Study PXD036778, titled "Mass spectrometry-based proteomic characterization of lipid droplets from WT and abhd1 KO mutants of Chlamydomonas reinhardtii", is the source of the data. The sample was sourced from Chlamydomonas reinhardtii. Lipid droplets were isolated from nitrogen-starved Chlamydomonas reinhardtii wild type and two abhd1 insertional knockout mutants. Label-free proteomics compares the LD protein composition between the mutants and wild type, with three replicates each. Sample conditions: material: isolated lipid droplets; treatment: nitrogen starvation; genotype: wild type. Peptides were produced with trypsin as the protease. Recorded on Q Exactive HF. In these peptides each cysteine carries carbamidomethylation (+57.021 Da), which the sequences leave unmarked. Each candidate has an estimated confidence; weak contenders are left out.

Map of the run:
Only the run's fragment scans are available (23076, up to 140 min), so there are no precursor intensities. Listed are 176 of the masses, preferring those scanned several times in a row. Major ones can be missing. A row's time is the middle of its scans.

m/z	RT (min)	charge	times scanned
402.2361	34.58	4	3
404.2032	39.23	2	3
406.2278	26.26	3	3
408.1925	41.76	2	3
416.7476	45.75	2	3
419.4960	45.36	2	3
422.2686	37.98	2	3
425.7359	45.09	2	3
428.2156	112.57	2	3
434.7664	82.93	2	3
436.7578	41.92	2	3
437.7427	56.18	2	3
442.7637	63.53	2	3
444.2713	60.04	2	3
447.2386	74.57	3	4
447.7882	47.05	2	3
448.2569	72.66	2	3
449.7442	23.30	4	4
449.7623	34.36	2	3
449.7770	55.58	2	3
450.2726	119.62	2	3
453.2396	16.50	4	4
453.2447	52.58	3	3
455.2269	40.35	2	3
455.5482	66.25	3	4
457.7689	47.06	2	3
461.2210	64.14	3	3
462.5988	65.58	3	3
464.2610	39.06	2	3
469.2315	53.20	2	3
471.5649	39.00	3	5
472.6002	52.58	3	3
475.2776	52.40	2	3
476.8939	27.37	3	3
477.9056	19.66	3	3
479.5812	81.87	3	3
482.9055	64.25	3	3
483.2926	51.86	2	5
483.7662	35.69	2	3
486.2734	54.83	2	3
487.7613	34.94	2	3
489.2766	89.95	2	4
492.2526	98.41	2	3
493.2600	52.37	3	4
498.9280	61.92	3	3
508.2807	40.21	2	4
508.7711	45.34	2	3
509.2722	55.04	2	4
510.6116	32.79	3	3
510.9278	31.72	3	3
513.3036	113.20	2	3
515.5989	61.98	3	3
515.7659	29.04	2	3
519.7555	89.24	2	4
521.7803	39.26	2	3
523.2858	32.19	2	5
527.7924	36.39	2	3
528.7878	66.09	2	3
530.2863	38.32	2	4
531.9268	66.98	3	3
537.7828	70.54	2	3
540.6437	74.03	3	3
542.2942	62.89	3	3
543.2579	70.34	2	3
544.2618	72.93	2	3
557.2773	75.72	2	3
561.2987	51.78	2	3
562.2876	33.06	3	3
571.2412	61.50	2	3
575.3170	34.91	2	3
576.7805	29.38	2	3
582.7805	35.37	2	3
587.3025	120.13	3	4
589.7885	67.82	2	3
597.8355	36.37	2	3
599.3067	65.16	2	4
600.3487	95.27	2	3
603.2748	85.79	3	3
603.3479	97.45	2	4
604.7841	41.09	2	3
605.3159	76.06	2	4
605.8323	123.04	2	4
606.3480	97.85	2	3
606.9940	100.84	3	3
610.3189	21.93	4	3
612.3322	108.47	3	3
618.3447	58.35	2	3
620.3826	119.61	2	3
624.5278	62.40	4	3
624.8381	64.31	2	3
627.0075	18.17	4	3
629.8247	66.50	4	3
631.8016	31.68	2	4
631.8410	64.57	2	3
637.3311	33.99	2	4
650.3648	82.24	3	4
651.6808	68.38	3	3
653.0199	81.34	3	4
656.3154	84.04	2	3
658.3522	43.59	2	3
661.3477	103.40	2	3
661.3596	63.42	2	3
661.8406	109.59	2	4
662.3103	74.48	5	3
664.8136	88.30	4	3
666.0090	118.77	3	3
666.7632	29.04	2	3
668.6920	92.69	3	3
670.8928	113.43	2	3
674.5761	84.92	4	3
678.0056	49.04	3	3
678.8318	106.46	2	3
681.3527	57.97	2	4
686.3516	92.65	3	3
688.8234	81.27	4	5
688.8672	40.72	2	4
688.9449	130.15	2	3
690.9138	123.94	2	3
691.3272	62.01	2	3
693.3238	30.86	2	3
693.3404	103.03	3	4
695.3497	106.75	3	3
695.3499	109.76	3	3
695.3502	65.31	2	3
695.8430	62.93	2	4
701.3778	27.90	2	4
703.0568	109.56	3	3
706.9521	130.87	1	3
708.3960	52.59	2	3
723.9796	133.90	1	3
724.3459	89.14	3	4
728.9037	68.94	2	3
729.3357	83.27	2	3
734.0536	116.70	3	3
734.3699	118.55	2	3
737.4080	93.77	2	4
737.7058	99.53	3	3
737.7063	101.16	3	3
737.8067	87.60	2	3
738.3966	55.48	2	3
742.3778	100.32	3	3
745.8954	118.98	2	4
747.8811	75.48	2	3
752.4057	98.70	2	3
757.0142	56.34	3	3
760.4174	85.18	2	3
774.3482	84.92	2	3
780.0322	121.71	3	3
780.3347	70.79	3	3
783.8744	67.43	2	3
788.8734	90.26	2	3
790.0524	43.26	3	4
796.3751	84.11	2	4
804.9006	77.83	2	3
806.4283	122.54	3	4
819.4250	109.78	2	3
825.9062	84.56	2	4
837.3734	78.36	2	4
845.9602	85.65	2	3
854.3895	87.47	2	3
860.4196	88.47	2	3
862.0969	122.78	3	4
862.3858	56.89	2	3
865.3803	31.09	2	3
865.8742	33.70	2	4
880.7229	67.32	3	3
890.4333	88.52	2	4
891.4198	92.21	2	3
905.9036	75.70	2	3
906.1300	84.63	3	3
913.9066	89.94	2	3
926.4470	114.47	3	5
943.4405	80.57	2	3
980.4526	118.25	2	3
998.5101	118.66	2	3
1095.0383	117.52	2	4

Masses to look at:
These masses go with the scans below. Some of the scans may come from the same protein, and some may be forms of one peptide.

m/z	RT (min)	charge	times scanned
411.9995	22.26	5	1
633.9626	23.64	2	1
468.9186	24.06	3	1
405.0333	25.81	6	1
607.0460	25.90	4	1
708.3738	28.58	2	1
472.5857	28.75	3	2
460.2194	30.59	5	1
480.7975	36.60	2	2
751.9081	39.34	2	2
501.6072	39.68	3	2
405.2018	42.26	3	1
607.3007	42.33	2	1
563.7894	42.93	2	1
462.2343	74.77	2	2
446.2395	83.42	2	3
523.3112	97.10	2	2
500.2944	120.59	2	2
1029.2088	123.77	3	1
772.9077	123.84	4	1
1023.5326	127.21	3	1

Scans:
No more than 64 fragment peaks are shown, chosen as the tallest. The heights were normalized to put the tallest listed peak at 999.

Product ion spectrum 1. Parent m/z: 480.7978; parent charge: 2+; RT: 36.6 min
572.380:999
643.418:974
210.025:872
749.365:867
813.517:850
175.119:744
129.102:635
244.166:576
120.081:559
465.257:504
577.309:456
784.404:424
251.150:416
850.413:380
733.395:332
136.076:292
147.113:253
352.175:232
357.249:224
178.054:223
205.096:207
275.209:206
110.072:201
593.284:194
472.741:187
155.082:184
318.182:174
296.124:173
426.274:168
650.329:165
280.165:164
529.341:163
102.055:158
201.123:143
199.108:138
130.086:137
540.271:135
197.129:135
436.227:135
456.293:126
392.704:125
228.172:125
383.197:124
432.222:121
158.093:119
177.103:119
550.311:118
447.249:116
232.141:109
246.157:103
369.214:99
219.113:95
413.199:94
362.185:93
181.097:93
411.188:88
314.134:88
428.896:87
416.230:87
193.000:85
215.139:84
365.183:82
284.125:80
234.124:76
Shortlist:
  FGLAPTVKK, probability 99%
From: Photosystem I reaction center subunit psaK, chloroplastic (PSAK, P14225)
Peak assignments:
ion	m/z
y1	147.113
y2	275.209
y5	572.380
y6	643.418
y8	813.517
b2	205.096
b3	318.182
y1-H2O	129.102
y1-NH3	130.086
y3-NH3	357.249
a2	177.103
internal-APTV	369.214
internal-PTVK	426.274
imm(F)	120.081

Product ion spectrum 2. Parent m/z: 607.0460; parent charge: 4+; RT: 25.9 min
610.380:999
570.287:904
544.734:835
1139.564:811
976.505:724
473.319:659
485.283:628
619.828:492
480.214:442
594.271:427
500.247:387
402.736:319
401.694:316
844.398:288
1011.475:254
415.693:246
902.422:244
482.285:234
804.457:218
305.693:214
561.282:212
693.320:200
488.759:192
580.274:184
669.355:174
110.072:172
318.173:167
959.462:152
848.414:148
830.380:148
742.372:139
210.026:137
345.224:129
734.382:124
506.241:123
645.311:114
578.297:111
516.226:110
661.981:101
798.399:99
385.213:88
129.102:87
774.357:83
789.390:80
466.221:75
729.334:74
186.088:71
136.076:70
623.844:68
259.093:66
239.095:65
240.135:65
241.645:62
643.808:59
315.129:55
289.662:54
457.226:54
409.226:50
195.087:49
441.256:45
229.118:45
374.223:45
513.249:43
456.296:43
Shortlist:
  GGAEKYSHEEVVYGDGHHGLRK, probability 99%
From: Uncharacterized protein (CHLRE_07g349350v5, A8IU42)
Peak assignments:
ion	m/z
y4	473.319
y5	610.380
y5++	305.693
y6++	374.223
y7	804.457
y7++	402.736
y9	976.505
y9++	488.759
y10	1139.564
y10++	570.287
y11++	619.828
y12++	669.355
y14++	798.399
y15+++	578.297
b3	186.088
b4	315.129
b7	693.320
b8	830.380
b8++	415.693
b9++	480.214
b10++	544.734
b11++	594.271
b12++	643.808
y1-H2O	129.102
y4-NH3	456.296
y10-H2O++	561.282
y14-H2O++	789.390
internal-GH	195.087
internal-EV	229.118
internal-EE	259.093
internal-EEVV	457.226
imm(H)	110.072
imm(Y)	136.076

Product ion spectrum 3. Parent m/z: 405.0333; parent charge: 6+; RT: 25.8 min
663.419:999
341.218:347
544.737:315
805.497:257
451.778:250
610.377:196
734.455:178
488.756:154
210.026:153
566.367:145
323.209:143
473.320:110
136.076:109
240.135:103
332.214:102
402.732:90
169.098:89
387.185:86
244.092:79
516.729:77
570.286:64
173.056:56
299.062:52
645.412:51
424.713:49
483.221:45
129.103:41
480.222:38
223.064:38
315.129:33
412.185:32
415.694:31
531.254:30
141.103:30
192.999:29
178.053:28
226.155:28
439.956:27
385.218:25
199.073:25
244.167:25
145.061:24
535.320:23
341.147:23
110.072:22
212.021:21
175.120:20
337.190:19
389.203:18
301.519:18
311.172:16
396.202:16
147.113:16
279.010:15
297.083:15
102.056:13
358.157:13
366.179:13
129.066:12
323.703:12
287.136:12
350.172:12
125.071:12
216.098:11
Same neutral mass as scan 2, at another charge and at about the same time. Recurring here: scan 2's b4, b8++, b10++, y4, y5, y7++, y9++ and y10++.
Shortlist:
  GGAEKYSHEEVVYGDGHHGLRK, probability 90%
From: Uncharacterized protein (CHLRE_07g349350v5, A8IU42)
Peak assignments:
ion	m/z
y1	147.113
y4	473.320
y5	610.377
y7++	402.732
y9++	488.756
y10++	570.286
b4	315.129
b8++	415.694
b10++	544.737
y1-H2O	129.103
a4	287.136
imm(E)	102.056
imm(H)	110.072
imm(Y)	136.076

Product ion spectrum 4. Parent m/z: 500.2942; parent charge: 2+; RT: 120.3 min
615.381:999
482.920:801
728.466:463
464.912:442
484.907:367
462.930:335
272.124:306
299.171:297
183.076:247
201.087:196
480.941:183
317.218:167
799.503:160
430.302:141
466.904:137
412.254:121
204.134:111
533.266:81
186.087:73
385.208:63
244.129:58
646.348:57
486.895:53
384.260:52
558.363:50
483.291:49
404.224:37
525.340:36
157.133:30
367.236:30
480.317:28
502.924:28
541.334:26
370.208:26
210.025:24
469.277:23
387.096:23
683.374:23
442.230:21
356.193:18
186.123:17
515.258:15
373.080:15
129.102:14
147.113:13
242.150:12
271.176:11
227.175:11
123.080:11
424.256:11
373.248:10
Shortlist:
  [Acetyl]-SAAIGQLLGK, probability 99%
From: Uncharacterized protein (CHLRE_09g395350v5, A0A2K3DD83)
Peak assignments:
ion	m/z
y1	147.113
y2	204.134
y3	317.218
y4	430.302
y5	558.363
y6	615.381
y7	728.466
y8	799.503
b2	201.087
b3	272.124
b4	385.208
b5	442.230
b7	683.374
y1-H2O	129.102
y2-H2O	186.123
y5-NH3	541.334
b2-H2O	183.076
a3	244.129
internal-GQ	186.087
internal-LL	227.175
internal-QL	242.150
internal-IGQ	299.171
internal-AIGQ	370.208
internal-IGQL	412.254

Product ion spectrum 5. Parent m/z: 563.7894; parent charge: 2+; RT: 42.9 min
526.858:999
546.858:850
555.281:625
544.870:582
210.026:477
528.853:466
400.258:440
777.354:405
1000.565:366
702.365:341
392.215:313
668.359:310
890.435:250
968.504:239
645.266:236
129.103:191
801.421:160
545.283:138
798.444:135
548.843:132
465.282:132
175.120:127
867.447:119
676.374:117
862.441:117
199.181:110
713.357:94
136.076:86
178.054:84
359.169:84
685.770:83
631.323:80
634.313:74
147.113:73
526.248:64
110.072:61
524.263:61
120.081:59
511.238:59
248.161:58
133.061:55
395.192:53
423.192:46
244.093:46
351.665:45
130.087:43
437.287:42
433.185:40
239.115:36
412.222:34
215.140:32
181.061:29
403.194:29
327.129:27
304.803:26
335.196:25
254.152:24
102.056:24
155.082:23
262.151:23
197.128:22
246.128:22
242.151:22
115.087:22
Shortlist:
  QDTLLYGSTK isolated at M+1, probability 90%
From: Uncharacterized protein (CHLRE_17g708350v5, A8IR86)
Peak assignments:
ion	m/z
y1	147.113
y2	248.161
y3	335.196
y4	392.215
y5	555.281
y6	668.359
b2	244.093
y1-H2O	129.103
y1-NH3	130.087
b3-H2O	327.129
imm(Y)	136.076

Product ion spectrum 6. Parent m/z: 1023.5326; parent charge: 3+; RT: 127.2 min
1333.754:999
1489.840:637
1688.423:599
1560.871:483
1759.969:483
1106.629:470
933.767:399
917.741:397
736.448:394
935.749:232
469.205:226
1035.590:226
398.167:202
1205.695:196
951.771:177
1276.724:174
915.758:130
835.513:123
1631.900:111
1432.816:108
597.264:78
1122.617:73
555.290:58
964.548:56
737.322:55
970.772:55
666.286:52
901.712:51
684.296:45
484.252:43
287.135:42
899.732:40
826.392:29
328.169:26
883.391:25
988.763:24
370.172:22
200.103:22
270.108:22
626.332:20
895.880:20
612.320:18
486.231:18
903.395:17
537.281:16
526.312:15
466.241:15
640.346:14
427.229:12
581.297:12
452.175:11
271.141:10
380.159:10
Shortlist:
  [Gln->pyro-Glu]-QSAQAQSAAGAAAGGVAGAAGVGAVAAEVPLHLTR, probability 99%
From: Uncharacterized protein (CHLRE_07g324750v5, A0A2K3DJB0)
Peak assignments:
ion	m/z
y4	526.312
y6	736.448
y7	835.513
y8	964.548
y9	1035.590
y10	1106.629
y11	1205.695
y12	1276.724
y13	1333.754
y14	1432.816
y15	1489.840
y16	1560.871
y17	1631.900
y19	1759.969
b3	270.108
b4	398.167
b5	469.205
b6	597.264
b7	684.296
b10	883.391
b4-H2O	380.159
b5-NH3	452.175
b7-H2O	666.286
b8-H2O	737.322
a4	370.172
internal-AQ	200.103
internal-AQA	271.141
internal-SAQ	287.135

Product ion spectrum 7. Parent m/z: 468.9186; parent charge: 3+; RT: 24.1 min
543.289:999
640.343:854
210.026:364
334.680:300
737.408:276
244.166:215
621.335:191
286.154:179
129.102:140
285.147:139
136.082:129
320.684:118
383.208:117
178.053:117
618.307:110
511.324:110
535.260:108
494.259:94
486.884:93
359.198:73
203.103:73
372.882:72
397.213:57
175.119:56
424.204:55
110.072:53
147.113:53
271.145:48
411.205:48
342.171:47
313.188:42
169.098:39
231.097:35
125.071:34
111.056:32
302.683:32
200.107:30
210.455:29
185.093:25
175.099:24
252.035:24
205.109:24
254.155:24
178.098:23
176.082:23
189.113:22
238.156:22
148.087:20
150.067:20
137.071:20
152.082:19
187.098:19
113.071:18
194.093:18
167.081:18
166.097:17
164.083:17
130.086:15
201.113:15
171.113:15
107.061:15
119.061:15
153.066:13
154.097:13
Shortlist:
  VAM[Oxidation]RPPPPPSPSR, probability 98%
From: Uncharacterized protein (CHLRE_07g324750v5, A0A2K3DJB0)
Peak assignments:
ion	m/z
y1	175.119
y5	543.289
y6	640.343
b2	171.113
b5++	286.154
b6++	334.680
b7++	383.208
internal-PS-H2O	167.081
internal-PS	185.093

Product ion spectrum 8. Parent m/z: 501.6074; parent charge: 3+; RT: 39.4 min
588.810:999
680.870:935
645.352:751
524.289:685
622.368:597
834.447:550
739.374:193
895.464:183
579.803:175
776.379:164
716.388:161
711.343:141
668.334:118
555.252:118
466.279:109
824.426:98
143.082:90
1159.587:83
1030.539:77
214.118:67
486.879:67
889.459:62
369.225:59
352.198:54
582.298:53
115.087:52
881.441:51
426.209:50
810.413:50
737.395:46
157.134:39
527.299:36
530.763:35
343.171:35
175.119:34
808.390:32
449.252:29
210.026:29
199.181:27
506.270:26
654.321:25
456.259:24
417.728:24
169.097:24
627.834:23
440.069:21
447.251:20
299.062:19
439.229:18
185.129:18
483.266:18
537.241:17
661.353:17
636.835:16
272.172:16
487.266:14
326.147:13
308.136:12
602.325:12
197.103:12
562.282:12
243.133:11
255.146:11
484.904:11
Shortlist:
  AAALEGRPDVGPPPR, probability 99%
From: Uncharacterized protein (CHLRE_07g324750v5, A0A2K3DJB0)
Peak assignments:
ion	m/z
y1	175.119
y2	272.172
y3	369.225
y4	466.279
y6	622.368
y7	737.395
y8	834.447
y8++	417.728
y10++	524.289
y11++	588.810
y12++	645.352
y13++	680.870
y14++	716.388
b2	143.082
b3	214.118
b9	881.441
y2-NH3	255.146
y3-NH3	352.198
y4-NH3	449.252
y5-NH3	506.270
y9-NH3++	487.266
y10-NH3	1030.539
y11-NH3	1159.587
y11-H2O++	579.803
y12-NH3++	636.835
a2	115.087
internal-AL-CO	157.134
internal-AL	185.129
internal-LE	243.133
internal-EGR	343.171
internal-GRPD	426.209
internal-LEGR	456.259
Likely also present: IIDVDNSVK, charge 2, m/z 501.78; its peaks: y5 562.282, y6 661.353, y7 776.379, y8 889.459

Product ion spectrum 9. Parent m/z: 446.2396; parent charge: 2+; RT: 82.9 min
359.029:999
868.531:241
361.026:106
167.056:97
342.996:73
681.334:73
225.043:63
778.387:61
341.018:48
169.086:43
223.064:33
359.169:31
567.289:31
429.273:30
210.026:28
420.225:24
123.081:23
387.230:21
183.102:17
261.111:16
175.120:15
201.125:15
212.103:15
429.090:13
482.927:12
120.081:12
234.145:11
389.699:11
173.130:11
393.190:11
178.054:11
Shortlist:
  IPNFWSK, probability 90%
From: Uncharacterized protein (CHLRE_07g349350v5, A8IU42)
Peak assignments:
ion	m/z
y2	234.145
y3	420.225
y4	567.289
y5	681.334
y6	778.387
y6++	389.699
imm(F)	120.081

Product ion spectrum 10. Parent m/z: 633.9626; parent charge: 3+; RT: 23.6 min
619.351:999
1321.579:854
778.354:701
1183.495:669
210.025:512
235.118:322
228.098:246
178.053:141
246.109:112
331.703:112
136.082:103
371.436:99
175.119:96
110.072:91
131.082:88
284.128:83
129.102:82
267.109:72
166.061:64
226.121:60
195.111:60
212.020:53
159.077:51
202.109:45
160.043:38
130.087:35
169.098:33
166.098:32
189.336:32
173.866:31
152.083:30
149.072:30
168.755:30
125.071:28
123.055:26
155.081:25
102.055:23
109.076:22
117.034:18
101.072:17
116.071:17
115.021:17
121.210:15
Shortlist:
  SASVPHEDEDDVSGKATR, probability 90%
From: Uncharacterized protein (CHLRE_14g614800v5, A0A2K3CXH2)
Peak assignments:
ion	m/z
y1	175.119
y6	619.351
y12	1321.579
y14++	778.354
b2	159.077
b3	246.109
b3-H2O	228.098
a2	131.082
internal-PH	235.118
internal-HE	267.109
imm(E)	102.055
imm(H)	110.072

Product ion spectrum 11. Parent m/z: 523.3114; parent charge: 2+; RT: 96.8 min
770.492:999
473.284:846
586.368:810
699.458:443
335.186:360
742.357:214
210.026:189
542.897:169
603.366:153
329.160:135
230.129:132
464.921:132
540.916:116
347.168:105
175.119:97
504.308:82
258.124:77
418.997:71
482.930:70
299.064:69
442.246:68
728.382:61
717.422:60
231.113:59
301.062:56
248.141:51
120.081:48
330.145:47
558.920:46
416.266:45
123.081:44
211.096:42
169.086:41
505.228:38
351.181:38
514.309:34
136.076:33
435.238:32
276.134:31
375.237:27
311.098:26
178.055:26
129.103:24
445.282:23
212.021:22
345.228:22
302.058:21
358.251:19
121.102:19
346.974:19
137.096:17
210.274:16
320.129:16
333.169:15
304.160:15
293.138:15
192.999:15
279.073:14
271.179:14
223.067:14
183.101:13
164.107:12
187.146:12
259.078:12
Shortlist:
  QFALLGAAVR, probability 99%
From: Uncharacterized protein (CHLRE_07g324750v5, A0A2K3DJB0)
Peak assignments:
ion	m/z
y1	175.119
y3	345.228
y4	416.266
y5	473.284
y6	586.368
y7	699.458
y8	770.492
b2	276.134
b3	347.168
b2-H2O	258.124
b3-H2O	329.160
b3-NH3	330.145
b4-H2O	442.246
a2	248.141
precursor-H2O++	514.309
internal-FALL	445.282
imm(F)	120.081

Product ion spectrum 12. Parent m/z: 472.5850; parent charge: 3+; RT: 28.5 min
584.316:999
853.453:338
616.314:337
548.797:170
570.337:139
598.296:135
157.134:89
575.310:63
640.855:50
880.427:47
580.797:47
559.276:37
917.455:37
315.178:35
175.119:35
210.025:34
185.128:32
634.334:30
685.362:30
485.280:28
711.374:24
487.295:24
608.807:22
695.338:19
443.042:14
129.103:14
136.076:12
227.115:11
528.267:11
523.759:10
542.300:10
Shortlist:
  ALASRPADM[Oxidation]AQLR, probability 98%
From: ELMO domain-containing protein (CHLRE_12g557252v5, A0A2K3D5R4)
Peak assignments:
ion	m/z
y1	175.119
y4	487.295
y5	634.334
y8	917.455
y10++	580.797
y11++	616.314
b2	185.128
y5-CH4SO	570.337
y6-CH4SO	685.362
y8-CH4SO	853.453
y10-CH4SO++	548.797
y11-CH4SO++	584.316
a2	157.134
internal-ASR	315.178

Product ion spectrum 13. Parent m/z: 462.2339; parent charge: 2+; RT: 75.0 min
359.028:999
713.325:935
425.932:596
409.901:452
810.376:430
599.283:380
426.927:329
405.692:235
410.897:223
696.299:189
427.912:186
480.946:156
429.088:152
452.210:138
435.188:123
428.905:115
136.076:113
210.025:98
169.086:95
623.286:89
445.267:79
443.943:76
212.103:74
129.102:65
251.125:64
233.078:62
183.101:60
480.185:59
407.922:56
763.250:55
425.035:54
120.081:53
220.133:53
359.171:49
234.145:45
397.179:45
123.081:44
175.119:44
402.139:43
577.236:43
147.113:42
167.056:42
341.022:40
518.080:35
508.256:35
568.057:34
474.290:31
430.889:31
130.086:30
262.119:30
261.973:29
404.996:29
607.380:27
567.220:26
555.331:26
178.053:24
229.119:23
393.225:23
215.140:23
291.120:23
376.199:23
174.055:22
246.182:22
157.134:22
Compared with scan 9, this peptide measures about 31.99 Da heavier. Shared peaks include that scan's y2. Moved by the same mass, divided by the ion's charge: scan 9's y3 to 452.210, y4 to 599.283, y5 to 713.325, y6 to 810.376, y6++ to 405.692.
Shortlist:
  IPNFW[Dioxidation]SK, probability 90%
From: Uncharacterized protein (CHLRE_07g349350v5, A8IU42)
Peak assignments:
ion	m/z
y1	147.113
y2	234.145
y3	452.210
y4	599.283
y5	713.325
y6	810.376
y6++	405.692
y1-H2O	129.102
y1-NH3	130.086
y3-NH3	435.188
y5-NH3	696.299
y6-NH3++	397.179
internal-PNF	359.171
internal-NFW[Dioxidation]	480.185
internal-NFW[Dioxidation]S	567.220
internal-PNFW[Dioxidation]	577.236
imm(F)	120.081

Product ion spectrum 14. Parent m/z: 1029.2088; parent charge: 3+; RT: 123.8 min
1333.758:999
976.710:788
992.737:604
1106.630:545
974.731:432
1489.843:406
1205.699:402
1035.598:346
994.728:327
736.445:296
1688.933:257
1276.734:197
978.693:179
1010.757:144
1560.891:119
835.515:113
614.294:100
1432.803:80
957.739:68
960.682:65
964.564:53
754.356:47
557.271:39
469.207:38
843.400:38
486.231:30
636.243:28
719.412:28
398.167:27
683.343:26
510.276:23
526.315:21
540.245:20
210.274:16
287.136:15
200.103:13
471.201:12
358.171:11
Relative to scan 6, the neutral mass is about 17.03 Da heavier. Recurring here: that scan's y9, y10, y11, y12, y13, y14, y15 and y16. Moved by the same mass: scan 6's b3 to 287.136, b5 to 486.231, b6 to 614.294.
Shortlist:
  QSAQAQSAAGAAAGGVAGAAGVGAVAAEVPLHLTR, probability 99%
From: Uncharacterized protein (CHLRE_07g324750v5, A0A2K3DJB0)
Peak assignments:
ion	m/z
y4	526.315
y6	736.445
y7	835.515
y8	964.564
y9	1035.598
y10	1106.630
y11	1205.699
y12	1276.734
y13	1333.758
y14	1432.803
y15	1489.843
y16	1560.891
y18	1688.933
b3	287.136
b5	486.231
b6	614.294
b9	843.400
y6-NH3	719.412
b4-NH3	398.167
b5-NH3	469.207
b8-H2O	754.356
internal-AQ	200.103
internal-SAQA	358.171

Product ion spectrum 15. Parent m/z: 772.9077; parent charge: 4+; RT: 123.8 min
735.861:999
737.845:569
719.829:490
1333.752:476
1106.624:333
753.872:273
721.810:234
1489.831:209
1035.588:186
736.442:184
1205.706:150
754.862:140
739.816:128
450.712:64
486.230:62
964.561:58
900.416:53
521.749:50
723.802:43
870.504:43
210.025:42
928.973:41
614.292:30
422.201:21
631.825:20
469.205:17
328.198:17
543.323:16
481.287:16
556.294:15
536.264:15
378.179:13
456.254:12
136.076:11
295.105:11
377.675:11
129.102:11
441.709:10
Shortlist:
  QSAQAQSAAGAAAGGVAGAAGVGAVAAEVPLHLTR isolated at M+3, probability 90%
From: Uncharacterized protein (CHLRE_07g324750v5, A0A2K3DJB0)
Peak assignments:
ion	m/z
y6	736.442
y8	964.561
y9	1035.588
y10	1106.624
y11	1205.706
y13	1333.752
y15	1489.831
b5	486.230
b6	614.292
b10	900.416
b5-NH3	469.205

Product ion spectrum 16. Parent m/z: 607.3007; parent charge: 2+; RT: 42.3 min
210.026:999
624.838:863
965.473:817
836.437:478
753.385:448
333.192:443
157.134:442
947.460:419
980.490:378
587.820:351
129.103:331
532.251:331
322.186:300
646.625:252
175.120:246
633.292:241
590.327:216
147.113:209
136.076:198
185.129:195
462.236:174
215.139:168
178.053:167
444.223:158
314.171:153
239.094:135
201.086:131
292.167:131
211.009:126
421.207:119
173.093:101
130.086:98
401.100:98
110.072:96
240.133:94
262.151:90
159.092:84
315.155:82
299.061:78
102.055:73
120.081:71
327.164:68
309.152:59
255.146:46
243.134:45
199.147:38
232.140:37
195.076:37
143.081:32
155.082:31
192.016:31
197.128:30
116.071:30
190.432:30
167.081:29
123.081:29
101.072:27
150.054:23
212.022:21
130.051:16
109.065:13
Shortlist:
  ALEM[Oxidation]YKEWK, probability 99%
From: Uncharacterized protein (CHLRE_09g395350v5, A0A2K3DD83)
Peak assignments:
ion	m/z
y1	147.113
y2	333.192
y3	462.236
y4	590.327
b2	185.129
b3	314.171
y1-H2O	129.103
y1-NH3	130.086
y3-H2O	444.223
y7-CH4SO	965.473
a2	157.134
internal-YKE	421.207
imm(E)	102.055
imm(Y)	136.076
imm(W)	159.092

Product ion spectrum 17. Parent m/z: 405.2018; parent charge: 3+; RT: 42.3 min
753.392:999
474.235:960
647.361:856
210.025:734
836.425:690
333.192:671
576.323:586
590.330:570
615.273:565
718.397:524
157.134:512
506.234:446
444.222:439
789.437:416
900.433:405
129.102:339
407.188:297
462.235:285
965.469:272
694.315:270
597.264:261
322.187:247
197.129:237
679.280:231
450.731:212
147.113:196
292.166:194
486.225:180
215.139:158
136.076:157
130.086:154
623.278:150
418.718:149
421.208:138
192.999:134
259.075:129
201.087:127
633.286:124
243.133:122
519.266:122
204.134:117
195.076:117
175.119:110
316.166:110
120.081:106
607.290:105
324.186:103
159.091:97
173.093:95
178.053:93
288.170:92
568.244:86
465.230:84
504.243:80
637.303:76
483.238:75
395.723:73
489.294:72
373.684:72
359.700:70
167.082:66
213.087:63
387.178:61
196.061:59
The same neutral mass as scan 16, at another charge and at about the same time. Recurring here: that scan's y1, y2, y3 and y4.
Shortlist:
  ALEM[Oxidation]YKEWK, probability 99%
From: Uncharacterized protein (CHLRE_09g395350v5, A0A2K3DD83)
Peak assignments:
ion	m/z
y1	147.113
y2	333.192
y3	462.235
y4	590.330
y5	753.392
y6	900.433
y1-H2O	129.102
y1-NH3	130.086
y2-NH3	316.166
y3-H2O	444.222
y6-CH4SO	836.425
y7-CH4SO	965.469
y7-H2O++	506.234
a2	157.134
internal-YKE	421.208
internal-EM[Oxidation]YK	568.244
internal-YKEW	607.290
imm(Y)	136.076
imm(W)	159.091

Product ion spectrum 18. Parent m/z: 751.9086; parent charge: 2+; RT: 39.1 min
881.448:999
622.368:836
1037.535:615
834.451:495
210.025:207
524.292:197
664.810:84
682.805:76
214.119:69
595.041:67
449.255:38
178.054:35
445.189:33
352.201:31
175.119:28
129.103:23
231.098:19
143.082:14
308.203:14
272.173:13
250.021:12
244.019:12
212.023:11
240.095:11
The same neutral mass as scan 8, in a different charge state and at about the same time. The peaks in common include scan 8's b2, b3, b9, y1, y2, y6, y8 and y10++.
Shortlist:
  AAALEGRPDVGPPPR, probability 99%
From: Uncharacterized protein (CHLRE_07g324750v5, A0A2K3DJB0)
Peak assignments:
ion	m/z
y1	175.119
y2	272.173
y6	622.368
y8	834.451
y10++	524.292
b2	143.082
b3	214.119
b9	881.448
b11	1037.535
y3-NH3	352.201
y4-NH3	449.255

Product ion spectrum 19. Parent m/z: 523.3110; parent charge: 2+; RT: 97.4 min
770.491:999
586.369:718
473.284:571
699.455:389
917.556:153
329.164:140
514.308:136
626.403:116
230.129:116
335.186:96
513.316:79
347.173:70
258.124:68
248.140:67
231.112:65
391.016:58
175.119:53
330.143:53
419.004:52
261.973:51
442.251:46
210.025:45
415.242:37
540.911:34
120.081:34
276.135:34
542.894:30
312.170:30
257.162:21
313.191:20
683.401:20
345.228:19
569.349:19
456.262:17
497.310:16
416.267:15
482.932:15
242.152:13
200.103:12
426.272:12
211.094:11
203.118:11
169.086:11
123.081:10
Same precursor as scan 11. Shared peaks include scan 11's b3, y1, y3, y4, y5, y6, y7 and y8.
Shortlist:
  QFALLGAAVR, probability 99%
From: Uncharacterized protein (CHLRE_07g324750v5, A0A2K3DJB0)
Peak assignments:
ion	m/z
y1	175.119
y3	345.228
y4	416.267
y5	473.284
y6	586.369
y7	699.455
y8	770.491
y9	917.556
b2	276.135
b3	347.173
y2-NH3	257.162
y5-NH3	456.262
b2-H2O	258.124
b3-H2O	329.164
b3-NH3	330.143
a2	248.140
precursor-H2O++	514.308
internal-GAA	200.103
internal-LGA	242.152
internal-LGAA	313.191
imm(F)	120.081

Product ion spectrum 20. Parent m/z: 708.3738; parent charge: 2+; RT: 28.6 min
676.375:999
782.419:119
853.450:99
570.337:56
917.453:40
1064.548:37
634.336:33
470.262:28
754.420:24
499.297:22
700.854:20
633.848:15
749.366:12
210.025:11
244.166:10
Shortlist:
  ALASRPADM[Oxidation]AQLR, probability 90%
From: ELMO domain-containing protein (CHLRE_12g557252v5, A0A2K3D5R4)
Peak assignments:
ion	m/z
y5	634.336
y6	749.366
y8	917.453
b5	499.297
b8	782.419
y5-CH4SO	570.337
y8-CH4SO	853.450
b11-CH4SO	1064.548
a8	754.420
precursor-CH4SO++	676.375

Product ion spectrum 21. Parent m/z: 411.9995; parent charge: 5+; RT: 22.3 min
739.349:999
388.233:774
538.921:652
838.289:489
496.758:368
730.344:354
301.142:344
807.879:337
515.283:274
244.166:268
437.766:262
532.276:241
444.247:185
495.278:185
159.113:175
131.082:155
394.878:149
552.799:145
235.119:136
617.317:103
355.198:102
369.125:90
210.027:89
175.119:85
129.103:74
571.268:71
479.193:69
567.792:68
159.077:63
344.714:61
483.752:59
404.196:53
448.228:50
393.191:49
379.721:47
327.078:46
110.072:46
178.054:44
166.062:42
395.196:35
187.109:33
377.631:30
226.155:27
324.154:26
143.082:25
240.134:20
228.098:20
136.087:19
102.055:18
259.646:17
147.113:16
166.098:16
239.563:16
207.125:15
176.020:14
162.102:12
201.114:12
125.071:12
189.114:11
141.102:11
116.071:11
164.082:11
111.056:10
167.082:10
Shortlist:
  SASVPHEDEDDVSGKATRR, probability 99%
From: Uncharacterized protein (CHLRE_14g614800v5, A0A2K3CXH2)
Peak assignments:
ion	m/z
y1	175.119
y6++	344.714
y7++	388.233
y8++	437.766
y9++	495.278
y10++	552.799
y11++	617.317
y13++	739.349
y14++	807.879
y14+++	538.921
y15+++	571.268
b2	159.077
y7-NH3++	379.721
y13-H2O++	730.344
b3-H2O	228.098
a2	131.082
internal-SV-CO	159.113
internal-SV	187.109
internal-PH-CO	207.125
internal-PH	235.119
internal-ASVP	355.198
internal-PHED	479.193
imm(E)	102.055
imm(H)	110.072

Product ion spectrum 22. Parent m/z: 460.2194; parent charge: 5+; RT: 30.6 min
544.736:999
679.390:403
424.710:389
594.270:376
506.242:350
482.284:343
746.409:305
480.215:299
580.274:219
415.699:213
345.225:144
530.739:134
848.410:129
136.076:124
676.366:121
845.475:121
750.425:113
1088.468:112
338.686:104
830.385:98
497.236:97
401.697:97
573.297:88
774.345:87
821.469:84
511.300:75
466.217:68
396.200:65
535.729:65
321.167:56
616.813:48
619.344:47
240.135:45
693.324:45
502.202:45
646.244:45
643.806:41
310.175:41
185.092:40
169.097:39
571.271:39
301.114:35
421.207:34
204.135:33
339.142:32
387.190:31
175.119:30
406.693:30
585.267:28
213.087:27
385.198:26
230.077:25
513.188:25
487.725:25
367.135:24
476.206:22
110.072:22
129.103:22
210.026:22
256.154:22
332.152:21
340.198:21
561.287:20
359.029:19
Compared with scan 2, the neutral mass is about 128.09 Da lighter. Recurring here: that scan's b7, b8, b8++, b9++, b10++, b11++ and b12++. Shifted by that mass, divided by the ion's charge: scan 2's y4 to 345.225 (y3 here), y5 to 482.284 (y4 here), y6++ to 310.175 (y5++ here), y7 to 676.366 (y6 here), y7++ to 338.686 (y6++ here).
Shortlist:
  GGAEKYSHEEVVYGDGHHGLR, probability 99%
From: Uncharacterized protein (CHLRE_07g349350v5, A8IU42)
Peak assignments:
ion	m/z
y1	175.119
y3	345.225
y4	482.284
y5	619.344
y5++	310.175
y6	676.366
y6++	338.686
y7++	396.200
y8	848.410
y8++	424.710
y9++	506.242
b7	693.324
b8	830.385
b8++	415.699
b9++	480.215
b10	1088.468
b10++	544.736
b11++	594.270
b12++	643.806
y9-H2O++	497.236
b8-H2O++	406.693
b10-H2O++	535.729
b11-H2O++	585.267
internal-GDG	230.077
internal-GDGH	367.135
internal-EKY	421.207
imm(H)	110.072
imm(Y)	136.076

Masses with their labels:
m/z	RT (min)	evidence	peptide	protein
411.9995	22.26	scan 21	SASVPHEDEDDVSGKATRR	Uncharacterized protein (A0A2K3CXH2)
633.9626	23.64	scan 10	SASVPHEDEDDVSGKATR	Uncharacterized protein (A0A2K3CXH2)
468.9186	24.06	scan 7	VAM[Oxidation]RPPPPPSPSR	Uncharacterized protein (A0A2K3DJB0)
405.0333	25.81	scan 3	GGAEKYSHEEVVYGDGHHGLRK	Uncharacterized protein (A8IU42)
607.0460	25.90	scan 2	GGAEKYSHEEVVYGDGHHGLRK	Uncharacterized protein (A8IU42)
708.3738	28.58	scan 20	ALASRPADM[Oxidation]AQLR	ELMO domain-containing protein (A0A2K3D5R4)
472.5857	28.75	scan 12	ALASRPADM[Oxidation]AQLR	ELMO domain-containing protein (A0A2K3D5R4)
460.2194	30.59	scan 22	GGAEKYSHEEVVYGDGHHGLR	Uncharacterized protein (A8IU42)
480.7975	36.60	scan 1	FGLAPTVKK	PSAK
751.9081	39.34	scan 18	AAALEGRPDVGPPPR	Uncharacterized protein (A0A2K3DJB0)
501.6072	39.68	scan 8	AAALEGRPDVGPPPR	Uncharacterized protein (A0A2K3DJB0)
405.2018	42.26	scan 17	ALEM[Oxidation]YKEWK	Uncharacterized protein (A0A2K3DD83)
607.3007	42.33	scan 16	ALEM[Oxidation]YKEWK	Uncharacterized protein (A0A2K3DD83)
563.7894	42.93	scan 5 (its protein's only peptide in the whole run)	QDTLLYGSTK isolated at M+1	Uncharacterized protein (A8IR86) (rests on one peptide)
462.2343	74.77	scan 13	IPNFW[Dioxidation]SK	Uncharacterized protein (A8IU42)
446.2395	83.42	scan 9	IPNFWSK	Uncharacterized protein (A8IU42)
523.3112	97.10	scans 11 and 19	QFALLGAAVR	Uncharacterized protein (A0A2K3DJB0)
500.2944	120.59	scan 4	[Acetyl]-SAAIGQLLGK	Uncharacterized protein (A0A2K3DD83)
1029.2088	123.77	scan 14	QSAQAQSAAGAAAGGVAGAAGVGAVAAEVPLHLTR	Uncharacterized protein (A0A2K3DJB0)
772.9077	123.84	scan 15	QSAQAQSAAGAAAGGVAGAAGVGAVAAEVPLHLTR isolated at M+3	Uncharacterized protein (A0A2K3DJB0)
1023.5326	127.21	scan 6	[Gln->pyro-Glu]-QSAQAQSAAGAAAGGVAGAAGVGAVAAEVPLHLTR	Uncharacterized protein (A0A2K3DJB0)

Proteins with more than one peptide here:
- Scans 2, 3, 9, 13 and 22: 3 peptides of Uncharacterized protein (CHLRE_07g349350v5, A8IU42). These scans cover residues 27-48 and 66-72 of its 101 residues.
- Scans 4, 16 and 17: 2 peptides of Uncharacterized protein (CHLRE_09g395350v5, A0A2K3DD83). These scans cover residues 2-11 and 93-101 of its 111 residues.
- Scans 6, 7, 8, 11, 14, 15, 18 and 19: 4 peptides of Uncharacterized protein (CHLRE_07g324750v5, A0A2K3DJB0). These scans cover residues 52-66, 125-134, 153-165 and 197-231 of its 382 residues.
- Scans 10 and 21: 2 peptides of Uncharacterized protein (CHLRE_14g614800v5, A0A2K3CXH2). These scans cover residues 80-98 of its 103 residues.